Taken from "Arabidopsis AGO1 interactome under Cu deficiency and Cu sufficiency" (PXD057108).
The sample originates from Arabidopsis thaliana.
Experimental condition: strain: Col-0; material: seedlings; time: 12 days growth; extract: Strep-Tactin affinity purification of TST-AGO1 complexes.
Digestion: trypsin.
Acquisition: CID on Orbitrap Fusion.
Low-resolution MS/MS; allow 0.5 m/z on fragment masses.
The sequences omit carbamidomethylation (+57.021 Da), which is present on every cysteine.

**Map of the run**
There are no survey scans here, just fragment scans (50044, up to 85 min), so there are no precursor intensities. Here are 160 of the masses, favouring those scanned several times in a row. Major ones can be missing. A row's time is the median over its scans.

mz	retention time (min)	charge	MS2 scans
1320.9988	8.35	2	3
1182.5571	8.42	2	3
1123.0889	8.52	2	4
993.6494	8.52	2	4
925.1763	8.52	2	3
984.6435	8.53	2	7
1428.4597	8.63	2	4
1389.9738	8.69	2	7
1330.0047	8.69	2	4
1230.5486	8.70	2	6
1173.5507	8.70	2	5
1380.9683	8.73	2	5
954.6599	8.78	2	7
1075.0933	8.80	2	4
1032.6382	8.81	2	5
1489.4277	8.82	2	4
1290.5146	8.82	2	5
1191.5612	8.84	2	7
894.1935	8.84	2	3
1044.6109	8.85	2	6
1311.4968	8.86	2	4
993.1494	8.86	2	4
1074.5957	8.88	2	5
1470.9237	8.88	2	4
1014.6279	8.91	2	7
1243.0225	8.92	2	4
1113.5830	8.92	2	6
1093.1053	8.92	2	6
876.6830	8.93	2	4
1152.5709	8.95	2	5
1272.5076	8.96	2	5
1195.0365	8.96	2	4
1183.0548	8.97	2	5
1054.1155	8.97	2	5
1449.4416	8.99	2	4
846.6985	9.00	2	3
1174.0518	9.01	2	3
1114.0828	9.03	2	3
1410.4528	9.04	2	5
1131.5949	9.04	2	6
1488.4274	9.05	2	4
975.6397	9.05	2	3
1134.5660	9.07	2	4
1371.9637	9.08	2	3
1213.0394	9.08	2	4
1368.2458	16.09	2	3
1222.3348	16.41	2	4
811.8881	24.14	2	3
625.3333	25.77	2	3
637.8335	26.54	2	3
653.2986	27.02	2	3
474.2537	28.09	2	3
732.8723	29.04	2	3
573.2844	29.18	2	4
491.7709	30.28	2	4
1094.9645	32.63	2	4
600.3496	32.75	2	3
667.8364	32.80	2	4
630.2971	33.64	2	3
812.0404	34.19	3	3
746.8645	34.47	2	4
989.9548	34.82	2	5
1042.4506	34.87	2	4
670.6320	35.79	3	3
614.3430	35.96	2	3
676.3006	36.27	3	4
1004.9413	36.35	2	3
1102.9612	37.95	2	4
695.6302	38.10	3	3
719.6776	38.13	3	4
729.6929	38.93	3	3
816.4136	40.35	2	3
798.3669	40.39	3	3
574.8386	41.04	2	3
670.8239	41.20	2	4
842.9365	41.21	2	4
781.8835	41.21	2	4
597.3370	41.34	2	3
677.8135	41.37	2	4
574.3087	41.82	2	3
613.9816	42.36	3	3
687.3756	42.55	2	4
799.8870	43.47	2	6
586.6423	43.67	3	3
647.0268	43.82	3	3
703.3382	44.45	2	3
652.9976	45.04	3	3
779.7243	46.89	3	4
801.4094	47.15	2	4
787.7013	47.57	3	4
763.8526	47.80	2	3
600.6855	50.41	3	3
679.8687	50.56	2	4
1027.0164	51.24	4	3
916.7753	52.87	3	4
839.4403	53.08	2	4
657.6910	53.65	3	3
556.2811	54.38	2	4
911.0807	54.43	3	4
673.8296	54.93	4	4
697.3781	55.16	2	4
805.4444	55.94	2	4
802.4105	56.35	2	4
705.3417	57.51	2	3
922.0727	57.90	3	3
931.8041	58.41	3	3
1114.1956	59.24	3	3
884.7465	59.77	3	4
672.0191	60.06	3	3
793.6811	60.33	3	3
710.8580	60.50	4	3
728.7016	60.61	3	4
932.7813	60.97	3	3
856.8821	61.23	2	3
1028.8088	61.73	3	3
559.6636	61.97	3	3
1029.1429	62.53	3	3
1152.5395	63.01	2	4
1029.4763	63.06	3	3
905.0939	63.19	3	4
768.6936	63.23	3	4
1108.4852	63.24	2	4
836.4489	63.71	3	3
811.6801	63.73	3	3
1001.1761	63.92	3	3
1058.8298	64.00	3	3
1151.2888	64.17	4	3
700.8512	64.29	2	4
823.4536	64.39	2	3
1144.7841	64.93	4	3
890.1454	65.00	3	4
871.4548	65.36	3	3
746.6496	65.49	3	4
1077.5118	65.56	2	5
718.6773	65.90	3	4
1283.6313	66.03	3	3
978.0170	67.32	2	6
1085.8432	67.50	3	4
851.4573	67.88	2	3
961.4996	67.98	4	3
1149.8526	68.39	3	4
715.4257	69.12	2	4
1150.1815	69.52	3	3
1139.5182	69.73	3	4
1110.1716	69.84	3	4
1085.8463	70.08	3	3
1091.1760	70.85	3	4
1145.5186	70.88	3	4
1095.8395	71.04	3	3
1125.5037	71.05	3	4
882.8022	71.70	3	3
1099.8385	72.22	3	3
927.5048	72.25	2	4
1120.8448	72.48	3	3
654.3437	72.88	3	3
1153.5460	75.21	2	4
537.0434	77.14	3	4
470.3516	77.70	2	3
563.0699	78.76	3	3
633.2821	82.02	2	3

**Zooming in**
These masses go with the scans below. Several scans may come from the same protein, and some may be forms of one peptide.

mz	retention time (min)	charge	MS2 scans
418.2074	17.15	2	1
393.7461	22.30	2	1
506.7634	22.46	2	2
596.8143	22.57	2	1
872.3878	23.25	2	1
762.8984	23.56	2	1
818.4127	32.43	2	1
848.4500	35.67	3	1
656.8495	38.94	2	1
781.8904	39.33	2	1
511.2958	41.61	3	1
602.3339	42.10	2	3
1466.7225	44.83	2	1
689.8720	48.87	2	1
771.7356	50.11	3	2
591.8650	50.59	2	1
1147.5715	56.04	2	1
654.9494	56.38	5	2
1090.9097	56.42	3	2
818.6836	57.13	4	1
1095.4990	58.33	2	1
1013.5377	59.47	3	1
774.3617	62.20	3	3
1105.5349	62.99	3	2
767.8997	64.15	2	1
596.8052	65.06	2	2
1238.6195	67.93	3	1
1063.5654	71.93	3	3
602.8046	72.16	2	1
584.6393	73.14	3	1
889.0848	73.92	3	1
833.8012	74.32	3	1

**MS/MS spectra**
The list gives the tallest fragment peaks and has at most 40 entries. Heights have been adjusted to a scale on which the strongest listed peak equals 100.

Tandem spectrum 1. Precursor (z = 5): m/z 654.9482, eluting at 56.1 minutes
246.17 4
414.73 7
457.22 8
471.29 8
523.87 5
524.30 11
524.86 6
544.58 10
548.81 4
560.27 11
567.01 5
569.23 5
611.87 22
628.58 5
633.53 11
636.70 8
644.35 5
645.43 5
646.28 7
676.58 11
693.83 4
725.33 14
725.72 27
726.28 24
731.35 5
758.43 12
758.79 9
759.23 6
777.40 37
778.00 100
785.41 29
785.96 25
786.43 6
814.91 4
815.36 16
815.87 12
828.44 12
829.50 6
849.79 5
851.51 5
Peptide call: SKPETGEVIGVFESLQPSDTDLGAKVPKDVK
Conf.: strong
Assignments: 246.17 y2, 414.73 b8^2+, 524.30 y15^3+, 633.53 y18^3+, 676.58 y19^3+, 725.72 y20^3+, 758.43 y21^3+, 777.40 y22^3+, 785.41 y15^2+, 815.36 y23^3+, 828.44 b8, 829.50 b8 isotope, 849.79 y16^2+, 851.51 b16^2+

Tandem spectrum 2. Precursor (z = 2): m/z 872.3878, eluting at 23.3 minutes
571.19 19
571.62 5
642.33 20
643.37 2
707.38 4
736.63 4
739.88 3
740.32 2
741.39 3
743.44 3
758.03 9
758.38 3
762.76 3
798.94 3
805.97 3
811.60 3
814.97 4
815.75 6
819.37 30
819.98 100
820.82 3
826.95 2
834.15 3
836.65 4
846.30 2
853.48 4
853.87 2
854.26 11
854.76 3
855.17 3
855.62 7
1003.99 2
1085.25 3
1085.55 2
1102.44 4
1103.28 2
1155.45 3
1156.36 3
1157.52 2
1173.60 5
Peptide call: DSADTGNNNNVAPNNAR
Conf.: strong
Assignments: 571.19 y5, 642.33 y6, 741.39 y7, 758.38 b8-NH3, 1085.55 b11-NH3, 1102.44 b11, 1103.28 b11 isotope, 1155.45 b12-H2O, 1173.60 b12

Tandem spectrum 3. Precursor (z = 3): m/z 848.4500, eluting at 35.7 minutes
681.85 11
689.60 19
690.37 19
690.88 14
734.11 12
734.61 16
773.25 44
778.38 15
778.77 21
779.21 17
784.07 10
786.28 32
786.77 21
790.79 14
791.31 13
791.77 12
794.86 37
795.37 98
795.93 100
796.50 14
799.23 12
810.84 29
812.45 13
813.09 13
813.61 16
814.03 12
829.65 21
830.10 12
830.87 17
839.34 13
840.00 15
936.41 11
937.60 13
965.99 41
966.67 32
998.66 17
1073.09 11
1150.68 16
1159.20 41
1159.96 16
Peptide call: ILGDTIGNGNVKPAASVKEESTTNK
Conf.: strong
Assignments: 773.25 y23^3+, 791.31 y7-NH3, 794.86 y15^2+, 936.41 y8, 937.60 y18^2+ or b10-H2O, 965.99 y19^2+, 1073.09 y21^2+, 1159.20 y23^2+

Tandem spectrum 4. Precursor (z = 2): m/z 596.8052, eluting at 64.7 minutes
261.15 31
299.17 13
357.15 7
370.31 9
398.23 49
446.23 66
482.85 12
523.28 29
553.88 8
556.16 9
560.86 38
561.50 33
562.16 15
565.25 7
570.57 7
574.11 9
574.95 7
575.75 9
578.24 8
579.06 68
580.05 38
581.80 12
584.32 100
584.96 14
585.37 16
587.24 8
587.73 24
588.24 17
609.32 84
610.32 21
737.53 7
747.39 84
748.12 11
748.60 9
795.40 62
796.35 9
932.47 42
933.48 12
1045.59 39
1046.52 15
Peptide call: IQGVWYGQLE
Conf.: weak
Lower-ranked matches: IQGVWYGQIE - weak
The sequence fits with Ile and with Leu.
Assignments for the first candidate: 261.15 y2, 299.17 b3, 370.31 a4, 398.23 b4, 446.23 y4, 584.32 b5, 587.73 parent-H2O^2+, 609.32 y5, 610.32 y5 isotope, 747.39 b6, 795.40 y6, 796.35 y6 isotope, 932.47 b8, 1045.59 b9, 1046.52 b9 isotope

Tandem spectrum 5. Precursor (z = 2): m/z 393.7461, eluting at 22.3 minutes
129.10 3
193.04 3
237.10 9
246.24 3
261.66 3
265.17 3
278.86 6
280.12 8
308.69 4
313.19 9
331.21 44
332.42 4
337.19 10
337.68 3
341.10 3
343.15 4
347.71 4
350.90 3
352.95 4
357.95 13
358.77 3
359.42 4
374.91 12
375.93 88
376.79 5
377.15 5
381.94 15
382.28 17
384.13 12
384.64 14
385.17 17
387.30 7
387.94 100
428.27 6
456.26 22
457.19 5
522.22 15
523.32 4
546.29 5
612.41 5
Peptide call: LGLKEAR
Conf.: weak
Lower-ranked matches: ILGGSLAR - very weak; NLLSLAR - very weak
More than one peptide fits the precursor and some of the fragments.
Assignments for the first candidate: 246.24 y2, 337.19 y6^2+, 374.91 y3, 384.64 parent-H2O^2+, 612.41 b6

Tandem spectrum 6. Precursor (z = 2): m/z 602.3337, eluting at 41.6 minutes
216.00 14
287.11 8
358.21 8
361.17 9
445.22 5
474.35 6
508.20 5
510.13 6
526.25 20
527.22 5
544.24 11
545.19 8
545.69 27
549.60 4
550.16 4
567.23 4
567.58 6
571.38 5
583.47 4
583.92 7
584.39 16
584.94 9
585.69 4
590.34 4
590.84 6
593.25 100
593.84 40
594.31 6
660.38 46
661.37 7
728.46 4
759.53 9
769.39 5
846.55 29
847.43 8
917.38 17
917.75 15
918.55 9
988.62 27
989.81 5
Peptide call: NTAASVGEITLK
Conf.: very strong
Assignments: 216.00 b2, 287.11 b3, 358.21 b4, 361.17 y3, 445.22 b5, 474.35 y4, 526.25 b6-H2O, 544.24 b6, 545.69 y11^2+, 583.47 b7-H2O, 584.39 b7-NH3, 593.25 parent-H2O^2+, 660.38 y6, 661.37 y6 isotope, 759.53 y7, 846.55 y8, 847.43 y8 isotope, 917.38 y9, 988.62 y10, 989.81 y10 isotope

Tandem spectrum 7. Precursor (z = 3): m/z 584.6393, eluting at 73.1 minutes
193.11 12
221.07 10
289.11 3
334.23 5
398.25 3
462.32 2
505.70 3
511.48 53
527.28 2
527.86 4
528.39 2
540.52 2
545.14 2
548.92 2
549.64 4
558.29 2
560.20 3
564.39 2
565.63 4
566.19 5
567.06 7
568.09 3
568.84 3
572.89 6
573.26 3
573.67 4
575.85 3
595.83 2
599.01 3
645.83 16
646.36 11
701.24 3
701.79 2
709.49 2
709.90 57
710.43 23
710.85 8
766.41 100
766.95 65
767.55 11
Peptide call: GYLQDMLALVERESK
Conf.: weak
Assignments: 193.11 a2, 221.07 b2, 334.23 b3, 462.32 b4, 511.48 y13^3+, 645.83 y11^2+, 709.90 y12^2+, 766.41 y13^2+

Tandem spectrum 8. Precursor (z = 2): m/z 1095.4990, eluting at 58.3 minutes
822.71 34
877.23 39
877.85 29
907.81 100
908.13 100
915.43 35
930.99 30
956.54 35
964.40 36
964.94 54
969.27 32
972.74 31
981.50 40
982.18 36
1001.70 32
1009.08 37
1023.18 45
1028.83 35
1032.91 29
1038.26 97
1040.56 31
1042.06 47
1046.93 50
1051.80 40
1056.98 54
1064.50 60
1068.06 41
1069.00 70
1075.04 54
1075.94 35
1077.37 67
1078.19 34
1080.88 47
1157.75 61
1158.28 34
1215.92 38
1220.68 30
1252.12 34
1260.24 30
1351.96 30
Peptide call: no peptide assigned

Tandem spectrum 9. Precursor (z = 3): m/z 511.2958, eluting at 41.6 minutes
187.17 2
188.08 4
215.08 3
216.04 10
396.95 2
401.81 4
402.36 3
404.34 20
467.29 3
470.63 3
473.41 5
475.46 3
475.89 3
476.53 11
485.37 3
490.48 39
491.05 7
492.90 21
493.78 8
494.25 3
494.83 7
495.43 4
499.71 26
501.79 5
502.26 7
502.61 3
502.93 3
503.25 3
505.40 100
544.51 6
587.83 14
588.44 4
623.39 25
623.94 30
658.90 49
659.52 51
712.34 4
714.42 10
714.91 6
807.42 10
Peptide call: NTAASVGEITLKVTK
Conf.: very strong
Assignments: 188.08 a2, 216.04 b2, 401.81 y7^2+, 475.46 y4, 505.40 parent-H2O^3+, 587.83 y11^2+, 588.44 y5, 623.39 y12^2+, 658.90 y13^2+, 712.34 b8-H2O

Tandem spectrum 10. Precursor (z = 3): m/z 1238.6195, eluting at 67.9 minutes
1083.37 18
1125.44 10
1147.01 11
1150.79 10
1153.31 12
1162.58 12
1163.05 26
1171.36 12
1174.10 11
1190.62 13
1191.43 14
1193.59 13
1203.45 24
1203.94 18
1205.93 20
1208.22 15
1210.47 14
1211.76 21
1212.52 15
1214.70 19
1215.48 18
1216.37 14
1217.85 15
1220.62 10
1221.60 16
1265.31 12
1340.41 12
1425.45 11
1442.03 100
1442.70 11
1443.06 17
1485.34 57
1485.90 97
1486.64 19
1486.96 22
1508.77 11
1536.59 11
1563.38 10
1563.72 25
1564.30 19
Peptide call: CLEDAGVSPEEVNYINAHATSTLAGDLAEINAIKK
Conf.: weak
Assignments: 1214.70 y23^2+, 1442.03 y27^2+, 1485.34 y28^2+, 1563.38 y30^2+, 1563.72 b14

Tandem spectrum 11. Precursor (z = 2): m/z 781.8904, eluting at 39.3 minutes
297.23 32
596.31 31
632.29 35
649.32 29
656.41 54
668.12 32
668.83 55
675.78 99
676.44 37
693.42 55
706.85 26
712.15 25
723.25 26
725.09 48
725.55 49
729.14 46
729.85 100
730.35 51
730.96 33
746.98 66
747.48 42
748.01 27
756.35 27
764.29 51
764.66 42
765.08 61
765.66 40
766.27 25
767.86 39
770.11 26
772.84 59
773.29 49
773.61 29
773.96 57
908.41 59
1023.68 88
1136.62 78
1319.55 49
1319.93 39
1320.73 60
Peptide call: AMDLSMKHEYLPK
Conf.: weak
Assignments: 649.32 y5 or b6, 772.84 parent-H2O^2+, 1319.55 b11

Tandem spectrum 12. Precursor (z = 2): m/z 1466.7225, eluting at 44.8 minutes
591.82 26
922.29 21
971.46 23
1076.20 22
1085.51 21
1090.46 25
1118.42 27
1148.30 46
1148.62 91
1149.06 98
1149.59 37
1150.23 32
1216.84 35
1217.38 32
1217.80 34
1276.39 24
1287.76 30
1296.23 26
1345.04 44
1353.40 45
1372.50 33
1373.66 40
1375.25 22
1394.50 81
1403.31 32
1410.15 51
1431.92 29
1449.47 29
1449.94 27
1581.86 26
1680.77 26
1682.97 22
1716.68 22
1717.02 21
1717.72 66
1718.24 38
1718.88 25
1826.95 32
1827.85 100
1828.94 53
Peptide call: GGSTGYDNAVALPAGGRGDEEELVKENVK
Conf.: weak
Assignments: 922.29 b10, 1148.30 y22^2+, 1216.84 y10, 1410.15 y27^2+, 1716.68 b19, 1826.95 y17, 1827.85 b20-H2O, 1828.94 b20-H2O isotope

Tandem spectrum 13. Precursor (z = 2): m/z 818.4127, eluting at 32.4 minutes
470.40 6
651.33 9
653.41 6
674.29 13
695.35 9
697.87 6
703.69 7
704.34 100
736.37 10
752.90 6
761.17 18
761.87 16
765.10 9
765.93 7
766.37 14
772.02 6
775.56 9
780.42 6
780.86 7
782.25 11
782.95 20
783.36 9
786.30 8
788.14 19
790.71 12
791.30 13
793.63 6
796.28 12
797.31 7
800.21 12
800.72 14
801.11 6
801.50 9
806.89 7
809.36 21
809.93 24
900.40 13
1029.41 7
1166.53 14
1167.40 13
Peptide call: IKLDHEPSYYSQR
Conf.: strong
Assignments: 470.40 b4, 697.87 y11^2+, 736.37 b6, 752.90 y12-H2O^2+, 761.87 y12^2+, 786.30 y6-NH3, 809.36 parent-H2O^2+, 900.40 y7, 1029.41 y8, 1166.53 y9

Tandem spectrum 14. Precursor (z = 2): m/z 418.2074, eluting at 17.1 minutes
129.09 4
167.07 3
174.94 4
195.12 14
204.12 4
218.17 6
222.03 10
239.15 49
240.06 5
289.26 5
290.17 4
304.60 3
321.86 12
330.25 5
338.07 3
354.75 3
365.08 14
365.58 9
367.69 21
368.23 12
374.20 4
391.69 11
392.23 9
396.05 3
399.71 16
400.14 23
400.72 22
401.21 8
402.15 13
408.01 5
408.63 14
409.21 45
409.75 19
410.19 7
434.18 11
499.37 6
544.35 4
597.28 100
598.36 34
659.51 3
Peptide call: THYTASR
Conf.: weak
Assignments: 174.94 y1, 239.15 b2, 367.69 y6^2+, 374.20 a3, 402.15 b3, 409.21 parent-H2O^2+, 434.18 y4, 597.28 y5, 598.36 y5 isotope

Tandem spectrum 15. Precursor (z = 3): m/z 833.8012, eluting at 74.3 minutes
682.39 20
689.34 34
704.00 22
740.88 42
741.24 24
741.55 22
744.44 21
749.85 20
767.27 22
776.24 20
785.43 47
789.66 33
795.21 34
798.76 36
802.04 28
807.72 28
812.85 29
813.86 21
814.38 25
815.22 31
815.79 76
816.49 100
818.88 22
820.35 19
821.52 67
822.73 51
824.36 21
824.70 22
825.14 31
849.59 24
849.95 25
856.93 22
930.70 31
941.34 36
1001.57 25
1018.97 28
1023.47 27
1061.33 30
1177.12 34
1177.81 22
Peptide call: (pyro)-QMALAYKVPVITTVAGALATAEGIK
Conf.: strong
Assignments: 689.34 y7, 749.85 b14^2+, 785.43 b15^2+, 814.38 b16^2+, 849.95 b17^2+, 930.70 y10, 941.34 b19^2+, 1001.57 y11, 1177.12 b24^2+

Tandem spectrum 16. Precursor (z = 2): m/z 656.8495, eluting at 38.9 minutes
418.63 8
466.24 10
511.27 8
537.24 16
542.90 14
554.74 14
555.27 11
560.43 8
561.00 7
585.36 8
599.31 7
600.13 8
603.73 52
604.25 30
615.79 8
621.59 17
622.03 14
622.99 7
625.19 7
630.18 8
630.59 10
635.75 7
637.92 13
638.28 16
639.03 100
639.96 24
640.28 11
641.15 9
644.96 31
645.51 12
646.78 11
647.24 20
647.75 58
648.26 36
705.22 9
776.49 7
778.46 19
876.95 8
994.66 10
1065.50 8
Peptide call: GFSDKQIAFATK
Conf.: very strong
Assignments: 466.24 y4, 511.27 y9^2+, 537.24 y5, 554.74 y10^2+, 647.75 parent-H2O^2+, 776.49 b7, 778.46 y7, 994.66 b9, 1065.50 b10

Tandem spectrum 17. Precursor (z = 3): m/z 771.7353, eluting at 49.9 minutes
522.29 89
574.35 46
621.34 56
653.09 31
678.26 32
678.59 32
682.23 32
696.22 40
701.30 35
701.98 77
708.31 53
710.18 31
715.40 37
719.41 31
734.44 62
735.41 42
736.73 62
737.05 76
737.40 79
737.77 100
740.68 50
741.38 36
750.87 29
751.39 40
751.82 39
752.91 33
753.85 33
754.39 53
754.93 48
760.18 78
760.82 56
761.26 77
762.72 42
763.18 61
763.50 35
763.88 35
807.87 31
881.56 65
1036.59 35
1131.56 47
Peptide call: QLDASGKPDSFTGKFLVPSYR
Conf.: strong
Assignments: 522.29 y4, 621.34 y5, 653.09 b13^2+ or y18^3+, 701.30 y12^2+, 734.44 y6, 750.87 y13-NH3^2+, 807.87 y14^2+, 881.56 y7, 1036.59 y19^2+

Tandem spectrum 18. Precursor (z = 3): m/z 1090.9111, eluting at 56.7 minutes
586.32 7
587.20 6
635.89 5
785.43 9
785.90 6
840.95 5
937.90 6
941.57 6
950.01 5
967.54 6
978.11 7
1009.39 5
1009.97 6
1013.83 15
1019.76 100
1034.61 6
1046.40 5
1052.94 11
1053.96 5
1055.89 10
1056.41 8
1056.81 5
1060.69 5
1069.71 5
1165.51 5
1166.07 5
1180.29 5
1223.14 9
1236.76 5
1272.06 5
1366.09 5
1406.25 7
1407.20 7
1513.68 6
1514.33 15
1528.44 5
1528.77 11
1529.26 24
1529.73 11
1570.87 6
Peptide call: SKPETGEVIGVFESLQPSDTDLGAKVPKDVK
Conf.: strong
Assignments: 586.32 y5, 635.89 y12^2+, 785.43 y15^2+, 1013.83 y19^2+ or y29-NH3^3+, 1055.89 y30-H2O^3+, 1406.25 y27-H2O^2+, 1528.77 y29^2+

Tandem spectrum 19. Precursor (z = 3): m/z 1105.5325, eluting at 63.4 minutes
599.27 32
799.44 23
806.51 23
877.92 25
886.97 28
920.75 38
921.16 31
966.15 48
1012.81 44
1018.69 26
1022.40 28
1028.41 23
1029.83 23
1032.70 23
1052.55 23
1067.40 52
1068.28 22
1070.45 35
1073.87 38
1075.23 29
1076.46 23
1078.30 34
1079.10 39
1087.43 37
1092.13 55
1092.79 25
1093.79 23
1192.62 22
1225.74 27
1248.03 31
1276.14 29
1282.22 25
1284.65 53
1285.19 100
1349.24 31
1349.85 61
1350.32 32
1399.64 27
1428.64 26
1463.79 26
Peptide call: EMQEVEGQTDEVVLDHLHATAFQYTPLGR as its M+1 isotope
Conf.: moderate
Assignments: 599.27 b5-H2O, 806.51 y14^2+, 920.75 y16^2+ or b16^2+, 1018.69 y27^3+, 1028.41 b27^3+, 1052.55 y9, 1075.23 y19-H2O^2+, 1284.65 y23^2+, 1349.24 y24^2+

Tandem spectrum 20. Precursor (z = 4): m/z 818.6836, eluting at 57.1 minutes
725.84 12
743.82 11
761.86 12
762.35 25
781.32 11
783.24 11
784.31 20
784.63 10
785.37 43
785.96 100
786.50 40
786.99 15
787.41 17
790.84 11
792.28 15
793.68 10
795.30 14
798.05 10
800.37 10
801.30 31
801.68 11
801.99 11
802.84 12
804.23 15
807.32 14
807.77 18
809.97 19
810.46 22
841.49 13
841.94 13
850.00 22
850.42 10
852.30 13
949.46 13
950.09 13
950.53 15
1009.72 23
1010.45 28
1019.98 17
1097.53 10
Peptide call: SKPETGEVIGVFESLQPSDTDLGAKVPKDVK as its M+1 isotope
Conf.: weak
Assignments: 785.37 y15^2+, 949.46 y18^2+, 1097.53 b11

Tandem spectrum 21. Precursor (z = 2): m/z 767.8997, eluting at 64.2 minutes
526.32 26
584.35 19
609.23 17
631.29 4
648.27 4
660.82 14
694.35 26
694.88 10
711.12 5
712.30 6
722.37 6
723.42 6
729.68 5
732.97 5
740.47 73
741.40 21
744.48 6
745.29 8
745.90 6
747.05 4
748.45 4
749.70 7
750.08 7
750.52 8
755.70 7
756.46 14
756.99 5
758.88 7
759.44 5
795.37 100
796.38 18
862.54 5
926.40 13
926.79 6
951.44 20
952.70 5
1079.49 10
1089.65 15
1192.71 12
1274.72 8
Peptide call: DVKIQGVWYGQLE
Conf.: weak
Lower-ranked matches: DVKIQGVWYGQIE - weak
The sequence fits with Ile and with Leu.
Assignments for the first candidate: 584.35 b5, 609.23 y5, 660.82 y11^2+, 694.35 b12^2+, 722.37 b7-H2O, 723.42 b7-NH3, 740.47 b7, 741.40 b7 isotope, 758.88 parent-H2O^2+, 795.37 y6, 796.38 y6 isotope, 926.40 b8, 951.44 y8, 1079.49 y9, 1089.65 b9, 1192.71 y10, 1274.72 b11

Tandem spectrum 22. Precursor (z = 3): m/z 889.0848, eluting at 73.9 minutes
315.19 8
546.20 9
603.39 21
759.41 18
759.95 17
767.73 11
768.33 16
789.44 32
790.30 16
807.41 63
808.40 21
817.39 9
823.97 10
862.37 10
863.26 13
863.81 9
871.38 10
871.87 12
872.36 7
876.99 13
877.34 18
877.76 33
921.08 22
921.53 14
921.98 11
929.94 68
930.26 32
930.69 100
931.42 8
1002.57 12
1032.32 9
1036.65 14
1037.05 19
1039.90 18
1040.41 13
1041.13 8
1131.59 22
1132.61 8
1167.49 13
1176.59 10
Peptide call: TIDEEKEEGTDGGGTNGAMANRTIAK
Conf.: weak
Assignments: 767.73 y16^2+, 817.39 b16^2+ or a7, 1032.32 y10, 1039.90 b21^2+ or y21^2+

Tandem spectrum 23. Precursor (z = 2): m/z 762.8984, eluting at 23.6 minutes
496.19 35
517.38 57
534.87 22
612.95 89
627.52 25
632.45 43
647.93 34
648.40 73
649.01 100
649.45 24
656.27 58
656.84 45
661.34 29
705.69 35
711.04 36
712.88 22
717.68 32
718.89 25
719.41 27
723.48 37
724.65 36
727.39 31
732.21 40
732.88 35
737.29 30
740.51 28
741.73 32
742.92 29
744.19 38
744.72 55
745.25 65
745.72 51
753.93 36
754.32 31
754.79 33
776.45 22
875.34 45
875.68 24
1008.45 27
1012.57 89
Peptide call: NVGGGKHVGSDLTQR
Conf.: very strong
Assignments: 517.38 y4, 632.45 y5, 719.41 y6, 753.93 parent-H2O^2+, 776.45 y7, 875.34 y8, 1008.45 b11, 1012.57 y9

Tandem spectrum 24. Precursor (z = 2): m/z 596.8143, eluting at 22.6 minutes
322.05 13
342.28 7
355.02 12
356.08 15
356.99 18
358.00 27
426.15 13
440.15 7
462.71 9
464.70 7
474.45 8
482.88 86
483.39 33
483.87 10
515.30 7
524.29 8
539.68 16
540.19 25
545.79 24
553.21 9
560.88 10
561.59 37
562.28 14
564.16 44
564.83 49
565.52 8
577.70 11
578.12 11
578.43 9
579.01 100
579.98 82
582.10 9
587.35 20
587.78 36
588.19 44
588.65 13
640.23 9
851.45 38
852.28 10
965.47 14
Peptide call: INNPNSLQHR
Conf.: very strong
Assignments: 342.28 b3, 426.15 y7^2+, 440.15 y3, 474.45 y8-H2O^2+, 483.39 y8^2+, 540.19 y9^2+, 553.21 b5 or y4, 588.19 parent-H2O^2+, 640.23 b6 or y5, 851.45 y7, 852.28 y7 isotope, 965.47 y8

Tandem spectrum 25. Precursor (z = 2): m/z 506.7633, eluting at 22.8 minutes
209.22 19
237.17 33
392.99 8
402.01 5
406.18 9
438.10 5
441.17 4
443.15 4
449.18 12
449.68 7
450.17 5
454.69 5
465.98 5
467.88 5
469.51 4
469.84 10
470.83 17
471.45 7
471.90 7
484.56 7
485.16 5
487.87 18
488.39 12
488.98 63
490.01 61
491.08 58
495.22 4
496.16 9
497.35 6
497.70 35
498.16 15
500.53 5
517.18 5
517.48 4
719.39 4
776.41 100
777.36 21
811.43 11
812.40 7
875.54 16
Relative to scan 23, the neutral mass is about 512.27 Da lighter. Shared peaks include scan 23's y4, y6, y7 and y8. Moved by the same mass: that scan's b11 to 496.16 (b5 here).
Peptide call: HVGSDLTQR
Conf.: very strong
Assignments: 209.22 a2, 237.17 b2, 496.16 b5, 497.70 parent-H2O^2+, 517.48 y4, 719.39 y6, 776.41 y7, 777.36 y7 isotope, 875.54 y8

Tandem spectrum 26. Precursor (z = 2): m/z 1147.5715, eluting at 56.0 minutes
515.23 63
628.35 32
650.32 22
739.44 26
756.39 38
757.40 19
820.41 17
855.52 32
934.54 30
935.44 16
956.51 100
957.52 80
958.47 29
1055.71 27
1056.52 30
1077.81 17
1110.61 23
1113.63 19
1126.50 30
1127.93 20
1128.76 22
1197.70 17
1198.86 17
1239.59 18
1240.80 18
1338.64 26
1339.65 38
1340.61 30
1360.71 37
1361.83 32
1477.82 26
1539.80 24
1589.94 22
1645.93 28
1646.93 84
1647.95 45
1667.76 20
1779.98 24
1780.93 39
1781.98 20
Peptide call: FKEEDGIDYAAVTVQLPGGER
Conf.: very strong
Assignments: 515.23 y5, 628.35 y6, 739.44 y7-NH3, 756.39 y7, 757.40 y7 isotope, 855.52 y8, 934.54 b8, 935.44 b8 isotope, 956.51 y9, 1055.71 y10, 1126.50 y11, 1197.70 y12, 1239.59 b11, 1338.64 b12, 1360.71 y13, 1361.83 y13 isotope, 1645.93 y16, 1779.98 b16

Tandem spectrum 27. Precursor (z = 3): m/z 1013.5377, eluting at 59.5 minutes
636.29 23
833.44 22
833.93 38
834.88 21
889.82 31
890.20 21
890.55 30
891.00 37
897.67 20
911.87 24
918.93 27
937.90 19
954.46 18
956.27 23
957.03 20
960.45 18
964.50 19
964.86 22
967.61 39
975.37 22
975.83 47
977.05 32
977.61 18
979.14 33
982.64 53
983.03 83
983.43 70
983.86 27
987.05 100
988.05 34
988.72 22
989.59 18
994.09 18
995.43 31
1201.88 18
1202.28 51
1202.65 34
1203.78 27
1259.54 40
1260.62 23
Peptide call: VANKYIYDKDIAISAIGPIQDLPDYNK as its M+1 isotope
Conf.: weak
Assignments: 636.29 y5, 833.44 b15^2+, 889.82 b16^2+, 918.93 b17^2+ or y24^3+, 964.86 b26^3+, 975.37 y8-NH3, 1201.88 b22^2+, 1202.65 y10, 1203.78 y10 isotope, 1259.54 y11, 1260.62 y11 isotope

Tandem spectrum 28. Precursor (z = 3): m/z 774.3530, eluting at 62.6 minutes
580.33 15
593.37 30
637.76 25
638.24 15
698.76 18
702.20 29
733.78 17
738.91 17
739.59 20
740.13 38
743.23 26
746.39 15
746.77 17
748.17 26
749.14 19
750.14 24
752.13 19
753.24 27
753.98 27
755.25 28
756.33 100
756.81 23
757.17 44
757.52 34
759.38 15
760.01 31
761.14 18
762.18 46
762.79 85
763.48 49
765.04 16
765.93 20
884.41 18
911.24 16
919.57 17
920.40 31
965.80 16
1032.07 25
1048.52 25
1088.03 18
Peptide call: YGLRYDDLYDQYYSMDIK
Conf.: strong
Assignments: 580.33 b9^2+, 593.37 y5, 637.76 b10^2+, 702.20 b11^2+, 756.33 y6, 919.57 y7, 1088.03 b17^2+

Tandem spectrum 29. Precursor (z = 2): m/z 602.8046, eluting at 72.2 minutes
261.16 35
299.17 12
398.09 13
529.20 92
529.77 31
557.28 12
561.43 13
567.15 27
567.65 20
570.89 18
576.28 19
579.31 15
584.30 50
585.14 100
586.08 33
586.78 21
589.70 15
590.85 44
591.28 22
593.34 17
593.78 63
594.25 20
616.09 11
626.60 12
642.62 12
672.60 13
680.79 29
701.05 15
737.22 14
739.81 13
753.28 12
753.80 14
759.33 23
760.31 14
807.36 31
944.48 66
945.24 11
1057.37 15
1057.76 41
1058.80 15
Peptide call: no peptide assigned

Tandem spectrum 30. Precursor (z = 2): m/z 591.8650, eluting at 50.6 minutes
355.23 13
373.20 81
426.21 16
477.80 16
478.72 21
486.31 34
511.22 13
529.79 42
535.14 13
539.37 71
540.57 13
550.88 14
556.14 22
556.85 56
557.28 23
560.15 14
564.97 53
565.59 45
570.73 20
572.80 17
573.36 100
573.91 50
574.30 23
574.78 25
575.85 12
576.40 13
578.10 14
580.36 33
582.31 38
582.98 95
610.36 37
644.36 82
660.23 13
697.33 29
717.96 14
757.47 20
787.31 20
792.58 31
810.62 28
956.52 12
Peptide call: ILQAIASLPTR
Conf.: very strong
Assignments: 355.23 b3, 373.20 y3, 426.21 b4, 478.72 y9^2+, 486.31 y4, 539.37 b5, 573.36 y5, 582.98 parent-H2O^2+, 610.36 b6, 644.36 y6, 697.33 b7, 757.47 y7, 956.52 y9

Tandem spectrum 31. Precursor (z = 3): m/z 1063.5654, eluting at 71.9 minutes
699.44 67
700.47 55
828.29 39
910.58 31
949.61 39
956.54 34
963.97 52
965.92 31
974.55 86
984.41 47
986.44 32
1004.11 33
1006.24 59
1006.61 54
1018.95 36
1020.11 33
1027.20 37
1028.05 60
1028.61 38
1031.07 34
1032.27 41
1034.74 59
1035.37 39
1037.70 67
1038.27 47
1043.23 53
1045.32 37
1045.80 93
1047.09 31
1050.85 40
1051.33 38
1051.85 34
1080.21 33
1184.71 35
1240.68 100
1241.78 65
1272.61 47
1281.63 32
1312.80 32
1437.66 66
Peptide call: unassigned

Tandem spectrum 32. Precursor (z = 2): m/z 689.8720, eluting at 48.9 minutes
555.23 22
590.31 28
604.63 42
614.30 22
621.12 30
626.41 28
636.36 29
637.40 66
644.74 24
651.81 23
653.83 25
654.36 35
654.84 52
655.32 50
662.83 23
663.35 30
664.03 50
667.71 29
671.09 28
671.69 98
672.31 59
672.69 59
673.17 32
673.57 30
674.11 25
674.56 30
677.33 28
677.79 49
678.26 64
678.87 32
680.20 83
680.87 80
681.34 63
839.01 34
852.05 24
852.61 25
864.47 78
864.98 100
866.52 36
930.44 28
Peptide call: GIVDQLYSEAKR
Conf.: strong
Assignments: 555.23 y9^2+, 590.31 y5, 626.41 b6, 680.87 parent-H2O^2+, 866.52 y7

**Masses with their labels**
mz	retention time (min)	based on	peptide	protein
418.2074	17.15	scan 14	THYTASR (uncertain)	MPPbeta, if the peptide is right
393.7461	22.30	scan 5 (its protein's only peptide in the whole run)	LGLKEAR (only a guess)	PRT6, if the peptide is right (rests on one peptide)
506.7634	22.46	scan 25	HVGSDLTQR	MPPbeta
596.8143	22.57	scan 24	INNPNSLQHR	T2E22.5
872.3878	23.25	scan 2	DSADTGNNNNVAPNNAR	T2E22.5
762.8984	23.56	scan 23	NVGGGKHVGSDLTQR	MPPbeta
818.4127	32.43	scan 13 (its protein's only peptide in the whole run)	IKLDHEPSYYSQR	FTSH3 (or a close relative) (rests on one peptide)
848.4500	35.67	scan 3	ILGDTIGNGNVKPAASVKEESTTNK	T2E22.5
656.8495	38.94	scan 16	GFSDKQIAFATK	CARB
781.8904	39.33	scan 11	AMDLSMKHEYLPK (uncertain)	QCR7-1, if the peptide is right
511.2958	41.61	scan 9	NTAASVGEITLKVTK	PSBO1
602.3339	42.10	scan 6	NTAASVGEITLK	PSBO1 (or a close relative)
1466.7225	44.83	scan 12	GGSTGYDNAVALPAGGRGDEEELVKENVK (uncertain)	PSBO1, if the peptide is right
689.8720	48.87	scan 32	GIVDQLYSEAKR	LACS2
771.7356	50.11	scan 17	QLDASGKPDSFTGKFLVPSYR	PSBO1
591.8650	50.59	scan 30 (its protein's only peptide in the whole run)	ILQAIASLPTR	hypothetical protein (A0A7G2E5D7) (rests on one peptide)
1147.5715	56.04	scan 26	FKEEDGIDYAAVTVQLPGGER	PSBO1 (or a close relative)
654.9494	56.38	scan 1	SKPETGEVIGVFESLQPSDTDLGAKVPKDVK	PSBO1 (or a close relative)
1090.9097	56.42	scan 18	SKPETGEVIGVFESLQPSDTDLGAKVPKDVK	PSBO1 (or a close relative)
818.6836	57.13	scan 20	SKPETGEVIGVFESLQPSDTDLGAKVPKDVK as its M+1 isotope (uncertain)	PSBO1 (or a close relative), if the peptide is right
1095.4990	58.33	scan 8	unknown	-
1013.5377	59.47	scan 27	VANKYIYDKDIAISAIGPIQDLPDYNK as its M+1 isotope (uncertain)	MPPbeta, if the peptide is right
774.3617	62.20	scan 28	YGLRYDDLYDQYYSMDIK	QCR7-1
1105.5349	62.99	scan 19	EMQEVEGQTDEVVLDHLHATAFQYTPLGR as its M+1 isotope (uncertain)	MPPbeta, if the peptide is right
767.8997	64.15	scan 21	DVKIQGVWYGQLE (I or L uncertain)	PSBO1 (or a close relative)
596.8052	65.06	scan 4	IQGVWYGQLE (I or L uncertain)	PSBO1 (or a close relative)
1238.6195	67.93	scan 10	CLEDAGVSPEEVNYINAHATSTLAGDLAEINAIKK (uncertain)	KAS1, if the peptide is right
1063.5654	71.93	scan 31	unknown	-
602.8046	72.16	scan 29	unknown	-
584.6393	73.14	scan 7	GYLQDMLALVERESK (uncertain)	QCR7-1, if the peptide is right
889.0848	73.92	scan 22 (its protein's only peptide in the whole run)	TIDEEKEEGTDGGGTNGAMANRTIAK (uncertain)	CIPK23, if the peptide is right (rests on one peptide)
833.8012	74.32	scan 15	(pyro)-QMALAYKVPVITTVAGALATAEGIK	CARB

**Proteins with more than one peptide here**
- Scans 1, 4, 6, 9, 17, 18, 21 and 26: 7 peptides of Oxygen-evolving enhancer protein 1-1, chloroplastic (PSBO1, P23321). These scans cover residues 188-208, 217-237 and 277-332 of its 332 residues. 5 of the peptides could also come from a close relative. Scans 12 and 20 may belong here too.
- Scans 2, 3 and 24: 3 peptides of Uncharacterized protein T2E22.5 (T2E22.5, Q9C7B4). These scans cover residues 390-399, 474-498 and 641-657 of its 674 residues.
- Scans 15 and 16: 2 peptides of Carbamoyl phosphate synthase arginine-specific large chain, chloroplastic (CARB, Q42601). These scans cover residues 587-598 and 1137-1161 of its 1187 residues.
- Scans 23 and 25: 2 peptides of Probable mitochondrial-processing peptidase subunit beta, mitochondrial (MPPbeta, Q42290). These scans cover residues 368-382 of its 531 residues. Scans 14, 19 and 27 may belong here too.